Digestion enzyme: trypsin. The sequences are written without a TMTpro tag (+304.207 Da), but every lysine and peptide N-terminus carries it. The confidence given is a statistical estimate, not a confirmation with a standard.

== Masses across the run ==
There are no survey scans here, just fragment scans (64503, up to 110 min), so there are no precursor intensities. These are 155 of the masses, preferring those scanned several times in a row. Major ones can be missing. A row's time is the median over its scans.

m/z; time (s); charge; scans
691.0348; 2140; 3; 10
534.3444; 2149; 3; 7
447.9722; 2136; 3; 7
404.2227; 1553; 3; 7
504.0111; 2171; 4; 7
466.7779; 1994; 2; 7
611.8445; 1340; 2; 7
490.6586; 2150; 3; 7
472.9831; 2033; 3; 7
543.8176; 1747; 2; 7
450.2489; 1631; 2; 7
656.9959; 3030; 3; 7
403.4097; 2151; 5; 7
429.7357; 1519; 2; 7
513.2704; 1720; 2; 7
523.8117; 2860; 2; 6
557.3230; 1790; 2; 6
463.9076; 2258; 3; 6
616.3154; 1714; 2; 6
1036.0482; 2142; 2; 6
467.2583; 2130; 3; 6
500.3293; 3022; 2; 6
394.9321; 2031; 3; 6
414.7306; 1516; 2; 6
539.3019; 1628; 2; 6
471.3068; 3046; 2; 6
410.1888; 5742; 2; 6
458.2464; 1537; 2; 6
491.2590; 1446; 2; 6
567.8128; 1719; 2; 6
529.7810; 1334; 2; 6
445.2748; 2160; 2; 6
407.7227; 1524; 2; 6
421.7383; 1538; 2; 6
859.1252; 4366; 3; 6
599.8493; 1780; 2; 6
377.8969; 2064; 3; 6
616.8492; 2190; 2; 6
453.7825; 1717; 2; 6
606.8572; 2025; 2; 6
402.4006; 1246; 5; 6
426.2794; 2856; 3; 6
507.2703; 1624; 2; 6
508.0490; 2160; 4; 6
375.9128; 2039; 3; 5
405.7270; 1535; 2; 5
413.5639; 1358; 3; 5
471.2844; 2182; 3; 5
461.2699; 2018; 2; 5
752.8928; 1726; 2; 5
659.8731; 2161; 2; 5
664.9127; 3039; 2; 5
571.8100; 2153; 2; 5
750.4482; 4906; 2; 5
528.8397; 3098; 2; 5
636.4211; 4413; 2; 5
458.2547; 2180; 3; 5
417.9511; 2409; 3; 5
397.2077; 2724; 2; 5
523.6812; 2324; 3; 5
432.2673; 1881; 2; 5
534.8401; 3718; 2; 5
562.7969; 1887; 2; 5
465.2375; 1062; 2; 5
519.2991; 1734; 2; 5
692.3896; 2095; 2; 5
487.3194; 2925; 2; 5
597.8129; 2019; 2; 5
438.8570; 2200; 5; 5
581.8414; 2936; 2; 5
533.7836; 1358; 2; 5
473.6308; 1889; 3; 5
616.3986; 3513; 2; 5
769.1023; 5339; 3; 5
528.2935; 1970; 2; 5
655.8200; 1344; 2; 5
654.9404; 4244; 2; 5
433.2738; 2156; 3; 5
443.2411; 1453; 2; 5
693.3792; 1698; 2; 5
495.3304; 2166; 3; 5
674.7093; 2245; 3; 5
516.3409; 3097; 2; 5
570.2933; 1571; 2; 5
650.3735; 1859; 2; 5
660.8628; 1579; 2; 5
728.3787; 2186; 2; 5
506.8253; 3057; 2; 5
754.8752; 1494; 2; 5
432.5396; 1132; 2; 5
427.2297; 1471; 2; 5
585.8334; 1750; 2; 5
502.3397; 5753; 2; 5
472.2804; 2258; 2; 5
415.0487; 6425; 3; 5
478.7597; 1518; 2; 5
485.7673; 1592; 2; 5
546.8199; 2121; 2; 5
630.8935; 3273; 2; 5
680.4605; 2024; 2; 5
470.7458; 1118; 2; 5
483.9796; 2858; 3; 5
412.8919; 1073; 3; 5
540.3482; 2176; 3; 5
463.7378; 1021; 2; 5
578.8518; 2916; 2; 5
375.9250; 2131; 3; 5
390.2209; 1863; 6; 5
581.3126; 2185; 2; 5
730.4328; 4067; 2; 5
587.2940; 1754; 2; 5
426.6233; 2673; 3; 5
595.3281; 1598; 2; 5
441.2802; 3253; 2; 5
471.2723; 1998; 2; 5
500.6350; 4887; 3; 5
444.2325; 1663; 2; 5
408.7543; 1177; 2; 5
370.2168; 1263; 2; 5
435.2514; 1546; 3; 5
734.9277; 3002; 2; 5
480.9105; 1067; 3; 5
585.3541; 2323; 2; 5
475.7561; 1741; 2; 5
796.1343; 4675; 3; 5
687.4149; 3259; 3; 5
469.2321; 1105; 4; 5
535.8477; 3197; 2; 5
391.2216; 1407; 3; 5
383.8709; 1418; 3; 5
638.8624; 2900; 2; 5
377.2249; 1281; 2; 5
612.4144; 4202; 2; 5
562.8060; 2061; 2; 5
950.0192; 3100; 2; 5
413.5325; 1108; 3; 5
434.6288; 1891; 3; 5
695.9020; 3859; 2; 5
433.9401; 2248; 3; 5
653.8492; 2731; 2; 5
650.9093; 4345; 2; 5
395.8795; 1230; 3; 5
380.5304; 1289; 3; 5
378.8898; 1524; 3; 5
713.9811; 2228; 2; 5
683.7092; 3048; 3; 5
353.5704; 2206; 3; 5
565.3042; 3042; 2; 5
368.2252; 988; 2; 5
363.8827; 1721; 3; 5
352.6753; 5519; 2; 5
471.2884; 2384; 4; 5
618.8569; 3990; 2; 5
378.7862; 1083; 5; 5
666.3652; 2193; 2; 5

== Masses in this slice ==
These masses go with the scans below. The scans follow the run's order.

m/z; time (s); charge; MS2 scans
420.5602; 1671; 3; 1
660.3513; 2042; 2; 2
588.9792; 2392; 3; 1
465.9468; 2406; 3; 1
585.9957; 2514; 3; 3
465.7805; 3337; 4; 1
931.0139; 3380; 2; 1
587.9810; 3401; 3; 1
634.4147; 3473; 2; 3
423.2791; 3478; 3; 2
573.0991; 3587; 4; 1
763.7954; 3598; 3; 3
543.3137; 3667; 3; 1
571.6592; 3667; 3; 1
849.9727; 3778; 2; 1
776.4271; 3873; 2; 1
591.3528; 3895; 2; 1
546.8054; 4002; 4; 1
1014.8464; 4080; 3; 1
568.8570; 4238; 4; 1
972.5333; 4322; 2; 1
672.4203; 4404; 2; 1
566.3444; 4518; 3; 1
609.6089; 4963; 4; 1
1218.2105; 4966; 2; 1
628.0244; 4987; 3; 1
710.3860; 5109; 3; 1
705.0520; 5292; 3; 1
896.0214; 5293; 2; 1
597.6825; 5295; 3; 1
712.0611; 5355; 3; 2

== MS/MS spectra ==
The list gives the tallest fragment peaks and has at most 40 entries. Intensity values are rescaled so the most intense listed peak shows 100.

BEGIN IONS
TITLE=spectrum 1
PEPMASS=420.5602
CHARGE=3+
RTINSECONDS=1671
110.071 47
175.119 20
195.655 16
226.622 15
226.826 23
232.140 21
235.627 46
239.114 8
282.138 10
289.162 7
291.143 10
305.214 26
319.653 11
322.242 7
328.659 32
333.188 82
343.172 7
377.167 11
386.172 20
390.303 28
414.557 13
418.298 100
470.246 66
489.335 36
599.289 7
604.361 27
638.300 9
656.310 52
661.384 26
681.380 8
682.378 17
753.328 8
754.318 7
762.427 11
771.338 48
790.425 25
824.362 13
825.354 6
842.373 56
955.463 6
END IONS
Peptide call: IAN[Deamidated]GEHTGR (confidence 0.99)
Peak annotations:
  175.12 y1
  232.14 y2
  333.19 y3
  470.25 y4
  235.63 y4^2+
  599.29 y5
  656.31 y6
  328.66 y6^2+
  771.34 y7
  386.17 y7^2+
  842.37 y8
  418.30 b1
  489.34 b2
  604.36 b3
  661.38 b4
  790.43 b5
  226.62 y4-H2O^2+
  291.14 y5-H2O^2+
  638.30 y6-H2O
  319.65 y6-H2O^2+
  753.33 y7-H2O
  754.32 y7-NH3
  377.17 y7-H2O^2+
  824.36 y8-H2O
  825.35 y8-NH3
  390.30 a1
  762.43 a5
  414.56 precursor-H2O^3+
  239.11 internal-HT
  110.07 immonium H
  305.21 tag ion

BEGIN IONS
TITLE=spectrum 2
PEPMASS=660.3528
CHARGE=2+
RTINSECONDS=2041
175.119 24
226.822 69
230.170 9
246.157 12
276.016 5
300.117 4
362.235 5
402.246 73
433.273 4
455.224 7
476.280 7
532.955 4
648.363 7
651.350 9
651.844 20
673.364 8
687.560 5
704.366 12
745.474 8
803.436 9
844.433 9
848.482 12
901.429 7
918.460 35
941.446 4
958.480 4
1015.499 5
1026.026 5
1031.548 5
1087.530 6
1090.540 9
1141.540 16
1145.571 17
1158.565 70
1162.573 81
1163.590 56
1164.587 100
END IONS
Peptide call: GNGNGVDLNR (confidence 0.99)
Peak annotations:
  175.12 y1
  402.25 y3
  673.36 y6
  844.43 y8
  958.48 y9
  362.24 b1
  476.28 b2
  704.37 b5
  803.44 b6
  918.46 b7
  1031.55 b8
  941.45 y9-NH3
  901.43 b7-NH3
  651.35 precursor-H2O^2+
  651.84 precursor-NH3^2+

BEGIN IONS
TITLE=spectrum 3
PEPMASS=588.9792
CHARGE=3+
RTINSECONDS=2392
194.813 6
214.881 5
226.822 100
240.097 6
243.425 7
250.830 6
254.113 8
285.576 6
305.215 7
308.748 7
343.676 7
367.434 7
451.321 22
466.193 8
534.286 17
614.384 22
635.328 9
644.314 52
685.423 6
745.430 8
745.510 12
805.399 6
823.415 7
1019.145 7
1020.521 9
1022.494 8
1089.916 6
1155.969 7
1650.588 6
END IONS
Peptide call: DGGTSTEQAYK (confidence 0.95)
Peak annotations:
  451.32 y1
  614.38 y2
  685.42 y3
  534.29 b3
  635.33 b4
  823.42 b6
  805.40 b6-H2O
  305.22 tag ion

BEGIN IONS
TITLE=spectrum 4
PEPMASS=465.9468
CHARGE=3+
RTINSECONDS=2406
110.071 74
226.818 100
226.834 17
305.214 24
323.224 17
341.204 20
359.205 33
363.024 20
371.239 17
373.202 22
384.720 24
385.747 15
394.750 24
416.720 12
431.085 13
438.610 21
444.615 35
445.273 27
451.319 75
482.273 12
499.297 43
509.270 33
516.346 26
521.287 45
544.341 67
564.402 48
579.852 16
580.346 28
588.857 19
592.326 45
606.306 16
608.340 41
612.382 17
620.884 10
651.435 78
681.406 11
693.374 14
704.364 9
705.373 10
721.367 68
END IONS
Peptide call: M[Oxidation]GVHSLK (confidence 0.99)
Peak annotations:
  451.32 y1
  564.40 y2
  651.44 y3
  394.75 y4^2+
  509.27 b2
  608.34 b3
  373.20 b4^2+
  416.72 b5^2+
  385.75 y4-H2O^2+
  445.27 b2-CH4SO
  544.34 b3-CH4SO
  580.35 a3
  444.62 precursor-CH4SO^3+
  110.07 immonium H
  305.21 tag ion

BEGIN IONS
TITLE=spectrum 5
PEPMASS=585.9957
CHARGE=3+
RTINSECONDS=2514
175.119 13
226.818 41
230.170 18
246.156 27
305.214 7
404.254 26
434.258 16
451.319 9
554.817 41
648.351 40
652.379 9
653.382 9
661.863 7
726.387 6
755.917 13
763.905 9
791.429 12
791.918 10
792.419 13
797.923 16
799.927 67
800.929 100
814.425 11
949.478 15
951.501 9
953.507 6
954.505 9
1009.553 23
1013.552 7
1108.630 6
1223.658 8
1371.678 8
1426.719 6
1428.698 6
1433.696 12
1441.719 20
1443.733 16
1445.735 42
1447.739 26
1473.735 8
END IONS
Peptide call: EVDVSDKEAR (confidence 0.99)
Peak annotations:
  175.12 y1
  246.16 y2
  404.25 y4^2+
  1009.55 y6
  1108.63 y7
  554.82 y7^2+
  1223.66 y8
  661.86 y9^2+
  434.26 b1
  648.35 b3
  949.48 b6
  755.92 b8^2+
  791.43 b9^2+
  305.21 tag ion

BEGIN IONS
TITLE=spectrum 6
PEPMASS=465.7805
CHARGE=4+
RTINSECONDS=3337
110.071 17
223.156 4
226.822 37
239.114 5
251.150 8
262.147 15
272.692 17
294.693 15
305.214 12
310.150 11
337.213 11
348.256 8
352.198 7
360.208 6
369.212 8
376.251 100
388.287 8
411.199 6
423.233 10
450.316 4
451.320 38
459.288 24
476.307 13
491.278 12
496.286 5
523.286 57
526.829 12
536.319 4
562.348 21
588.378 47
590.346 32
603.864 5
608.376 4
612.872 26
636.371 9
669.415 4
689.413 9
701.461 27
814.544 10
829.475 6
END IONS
Peptide call: AM[Oxidation]ITATHLLHK (confidence 0.99)
Peak annotations:
  451.32 y1
  588.38 y2
  294.69 y2^2+
  701.46 y3
  814.54 y4
  476.31 y5^2+
  526.83 y6^2+
  562.35 y7^2+
  612.87 y8^2+
  669.42 y9^2+
  376.25 b1
  523.29 b2
  636.37 b3
  603.86 y8-H2O^2+
  459.29 b2-CH4SO
  348.26 a1
  608.38 a3
  223.16 internal-HL-CO
  239.11 internal-TH
  251.15 internal-HL
  310.15 internal-ATH
  352.20 internal-THL
  411.20 internal-TATH
  423.23 internal-ATHL
  110.07 immonium H
  305.21 tag ion

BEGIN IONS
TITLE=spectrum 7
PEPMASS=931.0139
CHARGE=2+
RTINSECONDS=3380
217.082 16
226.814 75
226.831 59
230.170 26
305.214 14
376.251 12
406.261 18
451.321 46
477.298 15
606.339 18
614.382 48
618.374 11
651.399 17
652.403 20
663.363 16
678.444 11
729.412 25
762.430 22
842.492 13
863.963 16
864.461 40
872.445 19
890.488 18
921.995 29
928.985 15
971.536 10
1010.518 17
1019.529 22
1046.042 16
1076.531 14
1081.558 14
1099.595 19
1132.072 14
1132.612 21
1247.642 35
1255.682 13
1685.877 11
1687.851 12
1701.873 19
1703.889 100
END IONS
Peptide call: TAEGVQEIDYK (confidence 0.99)
Peak annotations:
  451.32 y1
  614.38 y2
  729.41 y3
  842.49 y4
  971.54 y5
  1099.60 y6
  1255.68 y8
  406.26 b1
  477.30 b2
  606.34 b3
  663.36 b4
  762.43 b5
  890.49 b6
  1019.53 b7
  1132.61 b8
  1247.64 b9
  305.21 tag ion

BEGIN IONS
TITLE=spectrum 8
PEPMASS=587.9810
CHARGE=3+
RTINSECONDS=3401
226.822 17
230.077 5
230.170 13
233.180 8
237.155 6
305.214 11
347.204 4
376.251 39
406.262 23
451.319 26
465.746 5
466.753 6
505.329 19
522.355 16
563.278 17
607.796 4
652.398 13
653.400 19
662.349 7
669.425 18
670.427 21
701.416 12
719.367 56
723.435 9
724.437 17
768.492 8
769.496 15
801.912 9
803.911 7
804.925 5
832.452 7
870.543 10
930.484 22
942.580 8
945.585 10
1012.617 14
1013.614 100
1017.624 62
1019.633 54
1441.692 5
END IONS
Peptide call: APLDNDIGVSEATR (confidence 0.99)
Peak annotations:
  347.20 y3
  563.28 y5
  662.35 y6
  719.37 y7
  832.45 y8
  376.25 b1
  701.42 b4
  930.48 b6
  305.21 tag ion

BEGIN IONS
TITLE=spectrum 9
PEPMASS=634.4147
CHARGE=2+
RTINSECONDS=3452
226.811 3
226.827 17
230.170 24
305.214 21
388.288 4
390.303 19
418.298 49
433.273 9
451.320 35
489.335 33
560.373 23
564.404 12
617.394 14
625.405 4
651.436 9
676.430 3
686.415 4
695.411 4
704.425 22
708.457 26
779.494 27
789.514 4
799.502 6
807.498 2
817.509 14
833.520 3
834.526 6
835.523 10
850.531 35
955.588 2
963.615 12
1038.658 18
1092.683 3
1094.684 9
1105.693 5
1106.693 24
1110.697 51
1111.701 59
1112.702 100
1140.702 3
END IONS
Peptide call: LAAGSLK (confidence 0.99)
Peak annotations:
  451.32 y1
  564.40 y2
  651.44 y3
  708.46 y4
  779.49 y5
  850.53 y6
  418.30 b1
  489.34 b2
  560.37 b3
  617.39 b4
  704.43 b5
  817.51 b6
  686.42 b5-H2O
  799.50 b6-H2O
  390.30 a1
  676.43 a5
  789.51 a6
  625.41 precursor-H2O^2+
  305.21 tag ion

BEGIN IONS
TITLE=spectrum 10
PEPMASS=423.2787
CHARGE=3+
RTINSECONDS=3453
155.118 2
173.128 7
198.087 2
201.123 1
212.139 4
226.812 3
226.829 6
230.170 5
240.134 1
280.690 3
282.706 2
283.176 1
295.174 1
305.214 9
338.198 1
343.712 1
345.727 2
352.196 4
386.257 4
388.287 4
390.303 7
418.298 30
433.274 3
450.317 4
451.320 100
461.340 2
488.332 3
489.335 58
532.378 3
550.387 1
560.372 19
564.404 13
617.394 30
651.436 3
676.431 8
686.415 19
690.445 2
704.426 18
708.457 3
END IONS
Same neutral mass as scan 9, in a different charge state and at about the same time. The peaks in common include that scan's b2, b3, b4, b5, y1, y2, y3 and y4.
Peptide call: LAAGSLK (confidence 0.99)
Peak annotations:
  451.32 y1
  564.40 y2
  282.71 y2^2+
  651.44 y3
  708.46 y4
  418.30 b1
  489.34 b2
  560.37 b3
  617.39 b4
  704.43 b5
  690.45 y4-H2O
  345.73 y4-H2O^2+
  686.42 b5-H2O
  390.30 a1
  461.34 a2
  532.38 a3
  676.43 a5
  173.13 internal-SL-CO
  201.12 internal-SL
  305.21 tag ion

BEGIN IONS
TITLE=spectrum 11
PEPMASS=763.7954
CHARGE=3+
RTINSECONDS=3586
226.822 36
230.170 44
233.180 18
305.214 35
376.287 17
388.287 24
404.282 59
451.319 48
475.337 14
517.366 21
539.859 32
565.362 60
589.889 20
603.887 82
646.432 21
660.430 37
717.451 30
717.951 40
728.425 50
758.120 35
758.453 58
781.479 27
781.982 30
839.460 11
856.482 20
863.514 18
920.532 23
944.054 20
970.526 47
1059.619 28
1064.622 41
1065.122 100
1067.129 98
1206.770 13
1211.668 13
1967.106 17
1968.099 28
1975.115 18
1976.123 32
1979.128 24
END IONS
Peptide call: VLKEQINQYNK (confidence 0.99)
Peak annotations:
  451.32 y1
  565.36 y2
  728.43 y3
  856.48 y4
  970.53 y5
  1211.67 y7
  404.28 b1
  517.37 b2
  475.34 b3^2+
  539.86 b4^2+
  1206.77 b5
  603.89 b5^2+
  660.43 b6^2+
  717.45 b7^2+
  781.48 b8^2+
  839.46 y4-NH3
  376.29 a1
  758.12 precursor-NH3^3+
  305.21 tag ion
  717.95 b7^2+ 13C
  758.45 precursor-NH3^3+ 13C
  781.98 b8^2+ 13C

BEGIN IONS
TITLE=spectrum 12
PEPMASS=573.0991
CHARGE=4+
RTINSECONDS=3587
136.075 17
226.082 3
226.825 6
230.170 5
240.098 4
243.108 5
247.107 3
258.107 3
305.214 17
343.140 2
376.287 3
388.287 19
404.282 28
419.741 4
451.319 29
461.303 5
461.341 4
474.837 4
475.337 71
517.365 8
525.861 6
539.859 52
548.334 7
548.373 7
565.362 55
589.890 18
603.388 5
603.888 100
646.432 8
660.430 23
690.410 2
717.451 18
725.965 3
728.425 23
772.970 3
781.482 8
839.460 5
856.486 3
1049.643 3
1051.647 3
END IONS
The same neutral mass as scan 11, in a different charge state and at about the same time. Shared peaks include scan 11's b5^2+, b6^2+, b7^2+, b8^2+, y1, y2, y3 and y4.
Peptide call: VLKEQINQYNK (confidence 0.99)
Peak annotations:
  451.32 y1
  565.36 y2
  728.43 y3
  856.49 y4
  404.28 b1
  517.37 b2
  475.34 b3^2+
  539.86 b4^2+
  603.89 b5^2+
  660.43 b6^2+
  717.45 b7^2+
  781.48 b8^2+
  548.33 y2-NH3
  839.46 y4-NH3
  772.97 b8-NH3^2+
  376.29 a1
  240.10 internal-EQ-H2O
  243.11 internal-NQ
  258.11 internal-EQ
  690.41 internal-KEQ
  136.08 immonium Y
  305.21 tag ion

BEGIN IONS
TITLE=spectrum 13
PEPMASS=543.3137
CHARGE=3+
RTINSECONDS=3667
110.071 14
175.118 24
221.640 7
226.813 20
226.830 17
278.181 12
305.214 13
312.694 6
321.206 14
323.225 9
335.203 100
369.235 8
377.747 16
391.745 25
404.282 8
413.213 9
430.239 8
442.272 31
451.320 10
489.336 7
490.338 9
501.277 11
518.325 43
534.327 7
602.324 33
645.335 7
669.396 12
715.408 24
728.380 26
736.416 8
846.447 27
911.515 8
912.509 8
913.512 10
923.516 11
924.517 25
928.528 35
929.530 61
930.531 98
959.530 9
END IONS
Peptide call: HLNIMITAGPTR (confidence 0.99)
Peak annotations:
  175.12 y1
  430.24 y4
  501.28 y5
  602.32 y6
  715.41 y7
  846.45 y8
  959.53 y9
  442.27 b1
  221.64 b1^2+
  278.18 b2^2+
  669.40 b3
  335.20 b3^2+
  391.75 b4^2+
  413.21 y4-NH3
  110.07 immonium H
  305.21 tag ion

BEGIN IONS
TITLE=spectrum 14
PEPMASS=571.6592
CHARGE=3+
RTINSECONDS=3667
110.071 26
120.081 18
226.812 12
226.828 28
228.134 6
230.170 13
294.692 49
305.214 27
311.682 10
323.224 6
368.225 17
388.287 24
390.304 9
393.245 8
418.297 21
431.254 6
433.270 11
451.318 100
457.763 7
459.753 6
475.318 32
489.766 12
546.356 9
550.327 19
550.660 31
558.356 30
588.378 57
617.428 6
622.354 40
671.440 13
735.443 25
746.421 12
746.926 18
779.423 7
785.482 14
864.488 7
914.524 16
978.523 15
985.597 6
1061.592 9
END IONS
Peptide call: LGM[Oxidation]INEFHK (confidence 0.99)
Peak annotations:
  451.32 y1
  588.38 y2
  294.69 y2^2+
  368.23 y3^2+
  864.49 y4
  489.77 y5^2+
  418.30 b1
  475.32 b2
  622.35 b3
  735.44 b4
  978.52 b6
  558.36 b3-CH4SO
  671.44 b4-CH4SO
  785.48 b5-CH4SO
  914.52 b6-CH4SO
  1061.59 b7-CH4SO
  390.30 a1
  550.33 precursor-CH4SO^3+
  228.13 internal-IN
  110.07 immonium H
  120.08 immonium F
  305.21 tag ion
  550.66 precursor-CH4SO^3+ 13C

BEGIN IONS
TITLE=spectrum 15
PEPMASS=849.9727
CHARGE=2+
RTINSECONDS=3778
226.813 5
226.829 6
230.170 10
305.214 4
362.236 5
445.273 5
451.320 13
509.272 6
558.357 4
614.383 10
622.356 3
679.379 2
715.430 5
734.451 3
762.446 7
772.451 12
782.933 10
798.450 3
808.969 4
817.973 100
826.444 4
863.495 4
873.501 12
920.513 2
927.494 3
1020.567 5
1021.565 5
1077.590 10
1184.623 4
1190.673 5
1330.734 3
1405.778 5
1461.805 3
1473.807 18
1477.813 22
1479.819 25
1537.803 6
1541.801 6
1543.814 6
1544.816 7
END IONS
Peptide call: GM[Oxidation]LGFTGTYK (confidence 0.99)
Peak annotations:
  451.32 y1
  614.38 y2
  715.43 y3
  772.45 y4
  873.50 y5
  1020.57 y6
  1077.59 y7
  1190.67 y8
  362.24 b1
  509.27 b2
  622.36 b3
  679.38 b4
  826.44 b5
  927.49 b6
  445.27 b2-CH4SO
  558.36 b3-CH4SO
  762.45 b5-CH4SO
  863.50 b6-CH4SO
  920.51 b7-CH4SO
  1021.57 b8-CH4SO
  1184.62 b9-CH4SO
  798.45 a5
  817.97 precursor-CH4SO^2+
  305.21 tag ion

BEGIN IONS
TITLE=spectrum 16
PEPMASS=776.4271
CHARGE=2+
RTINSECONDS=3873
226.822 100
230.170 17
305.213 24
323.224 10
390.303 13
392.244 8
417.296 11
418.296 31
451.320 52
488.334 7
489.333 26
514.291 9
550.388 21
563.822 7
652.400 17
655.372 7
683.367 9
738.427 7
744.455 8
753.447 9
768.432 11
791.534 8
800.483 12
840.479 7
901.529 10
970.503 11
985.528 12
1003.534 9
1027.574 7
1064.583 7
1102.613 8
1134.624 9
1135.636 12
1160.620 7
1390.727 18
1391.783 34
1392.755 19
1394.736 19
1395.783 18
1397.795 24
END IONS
Peptide call: SAGYTWMK (confidence 0.90)
Peak annotations:
  451.32 y1
  768.43 y3
  1160.62 y7
  392.24 b1
  683.37 b4
  970.50 b6
  655.37 a4
  305.21 tag ion
Probably co-isolated: IAYTSYVK/2 at m/z 776.96, with b2 489.33, y2 550.39, b3 652.40, b4 753.45, y4 800.48, b5 840.48, y5 901.53, b6 1003.53, b7 1102.61, y7 1135.64

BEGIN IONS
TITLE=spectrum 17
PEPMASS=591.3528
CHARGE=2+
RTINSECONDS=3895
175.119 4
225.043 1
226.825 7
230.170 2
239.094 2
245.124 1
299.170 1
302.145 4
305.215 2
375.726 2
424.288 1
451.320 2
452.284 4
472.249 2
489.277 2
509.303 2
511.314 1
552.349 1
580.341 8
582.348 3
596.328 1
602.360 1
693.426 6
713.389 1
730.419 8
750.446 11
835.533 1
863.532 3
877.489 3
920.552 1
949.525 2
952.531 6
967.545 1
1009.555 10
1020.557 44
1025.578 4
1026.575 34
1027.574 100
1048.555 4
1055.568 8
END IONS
Peptide call: FGAIGIGSR (confidence 0.99)
Peak annotations:
  175.12 y1
  489.28 y5
  602.36 y6
  730.42 y8
  452.28 b1
  509.30 b2
  580.34 b3
  693.43 b4
  750.45 b5
  863.53 b6
  920.55 b7
  245.12 y2-NH3
  302.15 y3-NH3
  472.25 y5-NH3
  713.39 y8-NH3
  424.29 a1
  552.35 a3
  835.53 a6
  582.35 precursor-H2O^2+
  299.17 internal-GAIG
  305.22 tag ion

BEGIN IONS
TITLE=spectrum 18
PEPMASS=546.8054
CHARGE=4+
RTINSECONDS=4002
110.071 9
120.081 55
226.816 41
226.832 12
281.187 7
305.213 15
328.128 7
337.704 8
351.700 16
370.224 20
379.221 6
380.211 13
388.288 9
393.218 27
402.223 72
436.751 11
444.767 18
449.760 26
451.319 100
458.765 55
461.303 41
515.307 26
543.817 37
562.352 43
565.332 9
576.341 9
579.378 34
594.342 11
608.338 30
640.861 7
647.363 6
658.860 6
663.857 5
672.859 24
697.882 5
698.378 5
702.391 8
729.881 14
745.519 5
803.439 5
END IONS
Peptide call: M[Oxidation]IHTLLGEENFQK (confidence 0.99)
Peak annotations:
  451.32 y1
  579.38 y2
  565.33 b2
  702.39 b3
  351.70 b3^2+
  803.44 b4
  402.22 b4^2+
  458.77 b5^2+
  515.31 b6^2+
  543.82 b7^2+
  608.34 b8^2+
  672.86 b9^2+
  729.88 b10^2+
  562.35 y2-NH3
  393.22 b4-H2O^2+
  449.76 b5-H2O^2+
  663.86 b9-H2O^2+
  110.07 immonium H
  120.08 immonium F
  305.21 tag ion

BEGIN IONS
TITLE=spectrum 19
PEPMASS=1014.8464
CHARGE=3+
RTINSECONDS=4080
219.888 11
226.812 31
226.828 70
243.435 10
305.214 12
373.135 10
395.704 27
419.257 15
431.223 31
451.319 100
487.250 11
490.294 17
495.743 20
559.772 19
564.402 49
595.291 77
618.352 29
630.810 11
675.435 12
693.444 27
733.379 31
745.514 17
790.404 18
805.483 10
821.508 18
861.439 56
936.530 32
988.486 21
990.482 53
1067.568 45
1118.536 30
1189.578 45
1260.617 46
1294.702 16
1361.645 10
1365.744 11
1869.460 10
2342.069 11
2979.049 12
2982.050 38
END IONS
Peptide call: NAQDGAEQAATQSTANLMDQEIK (confidence 0.99)
Peak annotations:
  451.32 y1
  564.40 y2
  693.44 y3
  821.51 y4
  936.53 y5
  1067.57 y6
  1294.70 y8
  1365.74 y9
  419.26 b1
  490.29 b2
  618.35 b3
  733.38 b4
  790.40 b5
  861.44 b6
  990.48 b7
  1118.54 b8
  1189.58 b9
  1260.62 b10
  1361.65 b11
  675.44 y3-H2O
  373.14 internal-DQE
  305.21 tag ion

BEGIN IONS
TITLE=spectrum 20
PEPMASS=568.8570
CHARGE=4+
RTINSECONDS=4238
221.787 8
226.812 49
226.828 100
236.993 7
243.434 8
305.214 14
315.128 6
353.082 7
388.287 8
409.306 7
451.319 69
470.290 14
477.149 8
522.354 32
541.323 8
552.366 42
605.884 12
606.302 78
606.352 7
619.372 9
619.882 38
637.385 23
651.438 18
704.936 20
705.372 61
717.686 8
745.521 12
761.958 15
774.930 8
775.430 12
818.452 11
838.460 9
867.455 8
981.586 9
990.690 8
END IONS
Peptide call: SKDLSVIGNVVTK (confidence 0.99)
Peak annotations:
  451.32 y1
  552.37 y2
  651.44 y3
  470.29 b3^2+
  619.88 b6^2+
  704.94 b8^2+
  761.96 b9^2+
  305.21 tag ion

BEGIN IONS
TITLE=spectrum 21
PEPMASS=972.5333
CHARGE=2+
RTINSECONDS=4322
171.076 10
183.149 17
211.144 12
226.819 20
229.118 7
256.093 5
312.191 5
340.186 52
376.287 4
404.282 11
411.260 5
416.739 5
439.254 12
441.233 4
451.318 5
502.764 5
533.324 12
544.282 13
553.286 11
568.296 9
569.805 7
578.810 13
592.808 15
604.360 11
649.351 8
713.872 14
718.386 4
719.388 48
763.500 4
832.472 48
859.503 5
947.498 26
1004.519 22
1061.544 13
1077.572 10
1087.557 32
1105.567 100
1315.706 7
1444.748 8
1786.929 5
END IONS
Peptide call: EGDFLEADAQLK (confidence 0.55); alternatively none of these (confidence 0.45)
Peak annotations:
  451.32 y1
  763.50 y4
  718.39 y10-H2O^2+

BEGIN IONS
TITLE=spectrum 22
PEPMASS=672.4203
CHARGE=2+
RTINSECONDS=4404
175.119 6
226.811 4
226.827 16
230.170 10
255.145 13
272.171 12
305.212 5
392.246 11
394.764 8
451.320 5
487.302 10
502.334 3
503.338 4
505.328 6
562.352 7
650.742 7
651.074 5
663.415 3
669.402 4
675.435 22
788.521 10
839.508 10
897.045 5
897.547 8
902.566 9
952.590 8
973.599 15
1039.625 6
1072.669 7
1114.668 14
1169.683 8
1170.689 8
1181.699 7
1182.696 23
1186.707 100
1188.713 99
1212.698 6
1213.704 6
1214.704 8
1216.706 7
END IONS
Peptide call: SIGLLNAVPR (confidence 0.99)
Peak annotations:
  175.12 y1
  272.17 y2
  669.40 y6
  839.51 y8
  952.59 y9
  392.25 b1
  505.33 b2
  562.35 b3
  675.44 b4
  788.52 b5
  902.57 b6
  973.60 b7
  1072.67 b8
  255.15 y2-NH3
  663.42 precursor-H2O^2+
  305.21 tag ion

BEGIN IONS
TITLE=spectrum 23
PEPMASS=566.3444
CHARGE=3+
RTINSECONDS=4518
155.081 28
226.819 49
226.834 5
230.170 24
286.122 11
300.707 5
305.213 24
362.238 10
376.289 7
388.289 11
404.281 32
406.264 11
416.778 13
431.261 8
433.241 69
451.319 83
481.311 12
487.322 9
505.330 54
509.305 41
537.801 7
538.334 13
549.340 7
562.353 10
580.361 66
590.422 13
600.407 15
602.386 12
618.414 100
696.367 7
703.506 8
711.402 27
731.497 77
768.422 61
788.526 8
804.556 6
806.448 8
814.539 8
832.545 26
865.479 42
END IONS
Peptide call: VTLLTPGMEK (confidence 0.99)
Peak annotations:
  451.32 y1
  580.36 y2
  711.40 y3
  768.42 y4
  865.48 y5
  433.24 y5^2+
  404.28 b1
  505.33 b2
  618.41 b3
  731.50 b4
  832.55 b5
  562.35 y2-H2O
  487.32 b2-H2O
  600.41 b3-H2O
  814.54 b5-H2O
  376.29 a1
  590.42 a3
  703.51 a4
  804.56 a5
  155.08 internal-PG
  286.12 internal-PGM
  305.21 tag ion

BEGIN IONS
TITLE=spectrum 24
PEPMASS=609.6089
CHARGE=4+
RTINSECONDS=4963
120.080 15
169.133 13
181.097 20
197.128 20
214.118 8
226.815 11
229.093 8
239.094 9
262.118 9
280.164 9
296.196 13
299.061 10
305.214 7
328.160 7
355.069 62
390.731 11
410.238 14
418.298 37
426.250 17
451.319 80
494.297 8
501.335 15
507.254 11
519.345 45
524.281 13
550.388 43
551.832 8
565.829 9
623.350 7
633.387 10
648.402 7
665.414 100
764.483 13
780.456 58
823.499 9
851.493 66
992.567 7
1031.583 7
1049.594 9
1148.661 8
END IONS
Peptide call: ITFNAPTVPVVNNVDVK (confidence 0.99)
Peak annotations:
  451.32 y1
  550.39 y2
  665.41 y3
  764.48 y4
  992.57 y6
  418.30 b1
  519.35 b2
  780.46 b4
  851.49 b5
  1049.59 b7
  1148.66 b8
  501.34 b2-H2O
  648.40 b3-H2O
  1031.58 b7-H2O
  823.50 a5
  169.13 internal-VP-CO
  197.13 internal-VP
  214.12 internal-VN
  229.09 internal-NN
  262.12 internal-FN
  296.20 internal-VPV
  328.16 internal-VNN
  410.24 internal-PVVN
  494.30 internal-PTVPV
  524.28 internal-PVVNN
  623.35 internal-PVVNNV
  120.08 immonium F
  305.21 tag ion

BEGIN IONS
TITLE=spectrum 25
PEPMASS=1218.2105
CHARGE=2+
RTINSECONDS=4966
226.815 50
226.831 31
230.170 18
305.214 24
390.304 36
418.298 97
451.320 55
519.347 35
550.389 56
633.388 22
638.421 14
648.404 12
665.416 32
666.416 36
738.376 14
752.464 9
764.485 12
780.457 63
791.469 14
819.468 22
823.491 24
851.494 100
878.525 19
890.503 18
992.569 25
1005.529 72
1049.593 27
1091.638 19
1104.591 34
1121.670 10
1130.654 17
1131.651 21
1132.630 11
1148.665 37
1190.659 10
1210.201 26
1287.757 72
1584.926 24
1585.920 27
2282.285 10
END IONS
The same neutral mass as scan 24, in a different charge state and at about the same time. Shared peaks include that scan's b5, b7, b8, y1, y2, y3, y4 and y6.
Peptide call: ITFNAPTVPVVNNVDVK (confidence 0.99)
Peak annotations:
  451.32 y1
  550.39 y2
  665.42 y3
  764.49 y4
  878.53 y5
  992.57 y6
  1091.64 y7
  1287.76 y9
  1584.93 y12
  418.30 b1
  519.35 b2
  666.42 b3
  780.46 b4
  851.49 b5
  1049.59 b7
  1148.67 b8
  648.40 b3-H2O
  1130.65 b8-H2O
  390.30 a1
  638.42 a3
  752.46 a4
  305.21 tag ion
  1131.65 b8-H2O 13C
  1585.92 y12 13C

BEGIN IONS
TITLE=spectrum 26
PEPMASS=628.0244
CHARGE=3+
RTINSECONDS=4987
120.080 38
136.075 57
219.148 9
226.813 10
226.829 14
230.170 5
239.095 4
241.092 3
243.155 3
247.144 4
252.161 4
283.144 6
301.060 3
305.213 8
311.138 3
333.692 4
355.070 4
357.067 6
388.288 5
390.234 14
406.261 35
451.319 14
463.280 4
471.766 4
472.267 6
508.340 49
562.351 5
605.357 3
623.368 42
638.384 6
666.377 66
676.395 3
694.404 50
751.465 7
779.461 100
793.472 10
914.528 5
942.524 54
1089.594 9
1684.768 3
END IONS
Peptide call: TPYLYFVADGK (confidence 0.99)
Peak annotations:
  451.32 y1
  508.34 y2
  623.37 y3
  694.40 y4
  793.47 y5
  406.26 b1
  666.38 b3
  779.46 b4
  942.52 b5
  1089.59 b6
  605.36 y3-H2O
  676.40 y4-H2O
  638.38 a3
  751.47 a4
  914.53 a5
  219.15 internal-FV-CO
  247.14 internal-FV
  283.14 internal-YF-CO
  311.14 internal-YF
  120.08 immonium F
  136.08 immonium Y
  305.21 tag ion

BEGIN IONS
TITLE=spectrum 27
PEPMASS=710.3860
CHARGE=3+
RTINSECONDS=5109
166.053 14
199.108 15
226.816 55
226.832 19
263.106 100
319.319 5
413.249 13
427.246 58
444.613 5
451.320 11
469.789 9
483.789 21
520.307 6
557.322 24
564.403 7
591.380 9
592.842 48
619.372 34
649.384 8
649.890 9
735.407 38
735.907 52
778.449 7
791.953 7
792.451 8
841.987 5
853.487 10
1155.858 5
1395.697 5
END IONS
Peptide call: TNVPHIFAIGDIVGQPM[Oxidation] (confidence 0.99)
Peak annotations:
  166.05 y1
  263.11 y2
  520.31 b2
  619.37 b3
  853.49 b5
  427.25 b5^2+
  483.79 b6^2+
  557.32 b7^2+
  592.84 b8^2+
  649.38 b9^2+
  735.41 b11^2+
  791.95 b12^2+
  199.11 y2-CH4SO
  591.38 a3
  649.89 b9^2+ 13C
  735.91 b11^2+ 13C
  792.45 b12^2+ 13C

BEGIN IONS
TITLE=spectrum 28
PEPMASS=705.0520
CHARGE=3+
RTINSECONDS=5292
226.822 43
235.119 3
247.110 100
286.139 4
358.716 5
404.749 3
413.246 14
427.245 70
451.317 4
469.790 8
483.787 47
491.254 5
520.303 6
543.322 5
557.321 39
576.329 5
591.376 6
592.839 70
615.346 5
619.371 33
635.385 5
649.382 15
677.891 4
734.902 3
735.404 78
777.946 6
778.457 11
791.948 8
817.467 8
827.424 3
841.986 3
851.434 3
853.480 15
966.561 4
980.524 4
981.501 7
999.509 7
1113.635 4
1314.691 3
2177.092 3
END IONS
Against scan 27, this peptide measures about 16.00 Da lighter. The peaks in common include that scan's b5, b5^2+, b6^2+, b7^2+, b8^2+, b9^2+, b11^2+ and b12^2+. Shifted by that mass: scan 27's y2 to 247.11.
Peptide call: TNVPHIFAIGDIVGQPM (confidence 0.99)
Peak annotations:
  247.11 y2
  520.30 b2
  619.37 b3
  853.48 b5
  427.25 b5^2+
  966.56 b6
  483.79 b6^2+
  1113.64 b7
  557.32 b7^2+
  592.84 b8^2+
  649.38 b9^2+
  677.89 b10^2+
  735.40 b11^2+
  791.95 b12^2+
  591.38 a3
  235.12 internal-PH
  286.14 internal-IGD

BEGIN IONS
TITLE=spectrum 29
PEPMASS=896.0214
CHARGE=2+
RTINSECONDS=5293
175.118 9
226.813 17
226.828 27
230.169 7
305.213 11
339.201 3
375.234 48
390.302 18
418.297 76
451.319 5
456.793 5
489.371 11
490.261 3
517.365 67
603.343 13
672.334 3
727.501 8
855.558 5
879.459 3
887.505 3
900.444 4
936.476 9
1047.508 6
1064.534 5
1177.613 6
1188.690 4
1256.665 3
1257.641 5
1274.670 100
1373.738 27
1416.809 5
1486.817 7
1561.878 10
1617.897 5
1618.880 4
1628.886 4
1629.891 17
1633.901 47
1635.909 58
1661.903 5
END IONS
Peptide call: LVPLQGFELDSLR (confidence 0.99)
Peak annotations:
  175.12 y1
  375.23 y3
  490.26 y4
  603.34 y5
  879.46 y7
  936.48 y8
  1064.53 y9
  1177.61 y10
  1274.67 y11
  1373.74 y12
  418.30 b1
  517.37 b2
  727.50 b4
  855.56 b5
  1188.69 b8
  1416.81 b10
  1047.51 y9-NH3
  1256.67 y11-H2O
  1257.64 y11-NH3
  1486.82 b11-NH3
  390.30 a1
  489.37 a2
  887.51 precursor-NH3^2+
  339.20 internal-PLQ
  672.33 internal-PLQGFE
  305.21 tag ion

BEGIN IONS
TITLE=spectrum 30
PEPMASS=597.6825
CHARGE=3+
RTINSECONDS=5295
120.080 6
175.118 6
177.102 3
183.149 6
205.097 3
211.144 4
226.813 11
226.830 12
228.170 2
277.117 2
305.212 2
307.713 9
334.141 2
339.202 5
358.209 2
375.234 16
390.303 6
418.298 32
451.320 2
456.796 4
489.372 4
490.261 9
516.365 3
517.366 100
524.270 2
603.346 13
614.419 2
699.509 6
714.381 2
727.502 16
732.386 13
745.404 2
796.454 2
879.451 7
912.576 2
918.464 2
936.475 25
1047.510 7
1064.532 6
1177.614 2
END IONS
Same neutral mass as scan 29, at another charge and at about the same time. The peaks in common include scan 29's y1, y3, y4, y5, y7, y8, y9 and y10.
Peptide call: LVPLQGFELDSLR (confidence 0.99)
Peak annotations:
  175.12 y1
  375.23 y3
  490.26 y4
  603.35 y5
  732.39 y6
  879.45 y7
  936.48 y8
  1064.53 y9
  1177.61 y10
  418.30 b1
  517.37 b2
  614.42 b3
  727.50 b4
  912.58 b6
  358.21 y3-NH3
  714.38 y6-H2O
  918.46 y8-H2O
  1047.51 y9-NH3
  390.30 a1
  489.37 a2
  699.51 a4
  177.10 internal-GF-CO
  183.15 internal-PL-CO
  205.10 internal-GF
  211.14 internal-PL
  277.12 internal-FE
  334.14 internal-GFE
  339.20 internal-PLQ
  120.08 immonium F
  305.21 tag ion

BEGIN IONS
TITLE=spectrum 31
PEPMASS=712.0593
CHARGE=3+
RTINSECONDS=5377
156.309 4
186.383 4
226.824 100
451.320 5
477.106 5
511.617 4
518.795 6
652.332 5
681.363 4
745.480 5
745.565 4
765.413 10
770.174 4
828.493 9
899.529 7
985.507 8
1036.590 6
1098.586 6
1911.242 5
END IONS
Peptide call: SEMIYGIHAVQALLER (confidence 0.90)
Peak annotations:
  828.49 y7
  899.53 y8
  1036.59 y9
  518.80 y9^2+
  652.33 b3
  765.41 b4
  985.51 b6
  1098.59 b7

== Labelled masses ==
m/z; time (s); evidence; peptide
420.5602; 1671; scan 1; IAN[Deamidated]GEHTGR
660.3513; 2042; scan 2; GNGNGVDLNR
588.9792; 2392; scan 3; DGGTSTEQAYK
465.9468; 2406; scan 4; M[Oxidation]GVHSLK
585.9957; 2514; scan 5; EVDVSDKEAR
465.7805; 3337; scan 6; AM[Oxidation]ITATHLLHK
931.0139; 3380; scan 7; TAEGVQEIDYK
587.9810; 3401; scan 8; APLDNDIGVSEATR
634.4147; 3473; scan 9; LAAGSLK
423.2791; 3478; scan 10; LAAGSLK
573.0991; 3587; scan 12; VLKEQINQYNK
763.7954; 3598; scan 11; VLKEQINQYNK
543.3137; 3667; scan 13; HLNIMITAGPTR
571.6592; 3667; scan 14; LGM[Oxidation]INEFHK
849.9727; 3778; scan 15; GM[Oxidation]LGFTGTYK
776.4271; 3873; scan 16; SAGYTWMK
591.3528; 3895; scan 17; FGAIGIGSR
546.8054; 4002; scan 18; M[Oxidation]IHTLLGEENFQK
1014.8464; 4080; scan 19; NAQDGAEQAATQSTANLMDQEIK
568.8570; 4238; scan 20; SKDLSVIGNVVTK
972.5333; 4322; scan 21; EGDFLEADAQLK (uncertain)
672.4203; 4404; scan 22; SIGLLNAVPR
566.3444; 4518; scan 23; VTLLTPGMEK
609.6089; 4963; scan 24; ITFNAPTVPVVNNVDVK
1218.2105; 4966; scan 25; ITFNAPTVPVVNNVDVK
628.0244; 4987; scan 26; TPYLYFVADGK
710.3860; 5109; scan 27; TNVPHIFAIGDIVGQPM[Oxidation]
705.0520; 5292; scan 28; TNVPHIFAIGDIVGQPM
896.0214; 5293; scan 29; LVPLQGFELDSLR
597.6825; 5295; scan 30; LVPLQGFELDSLR
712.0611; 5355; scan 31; SEMIYGIHAVQALLER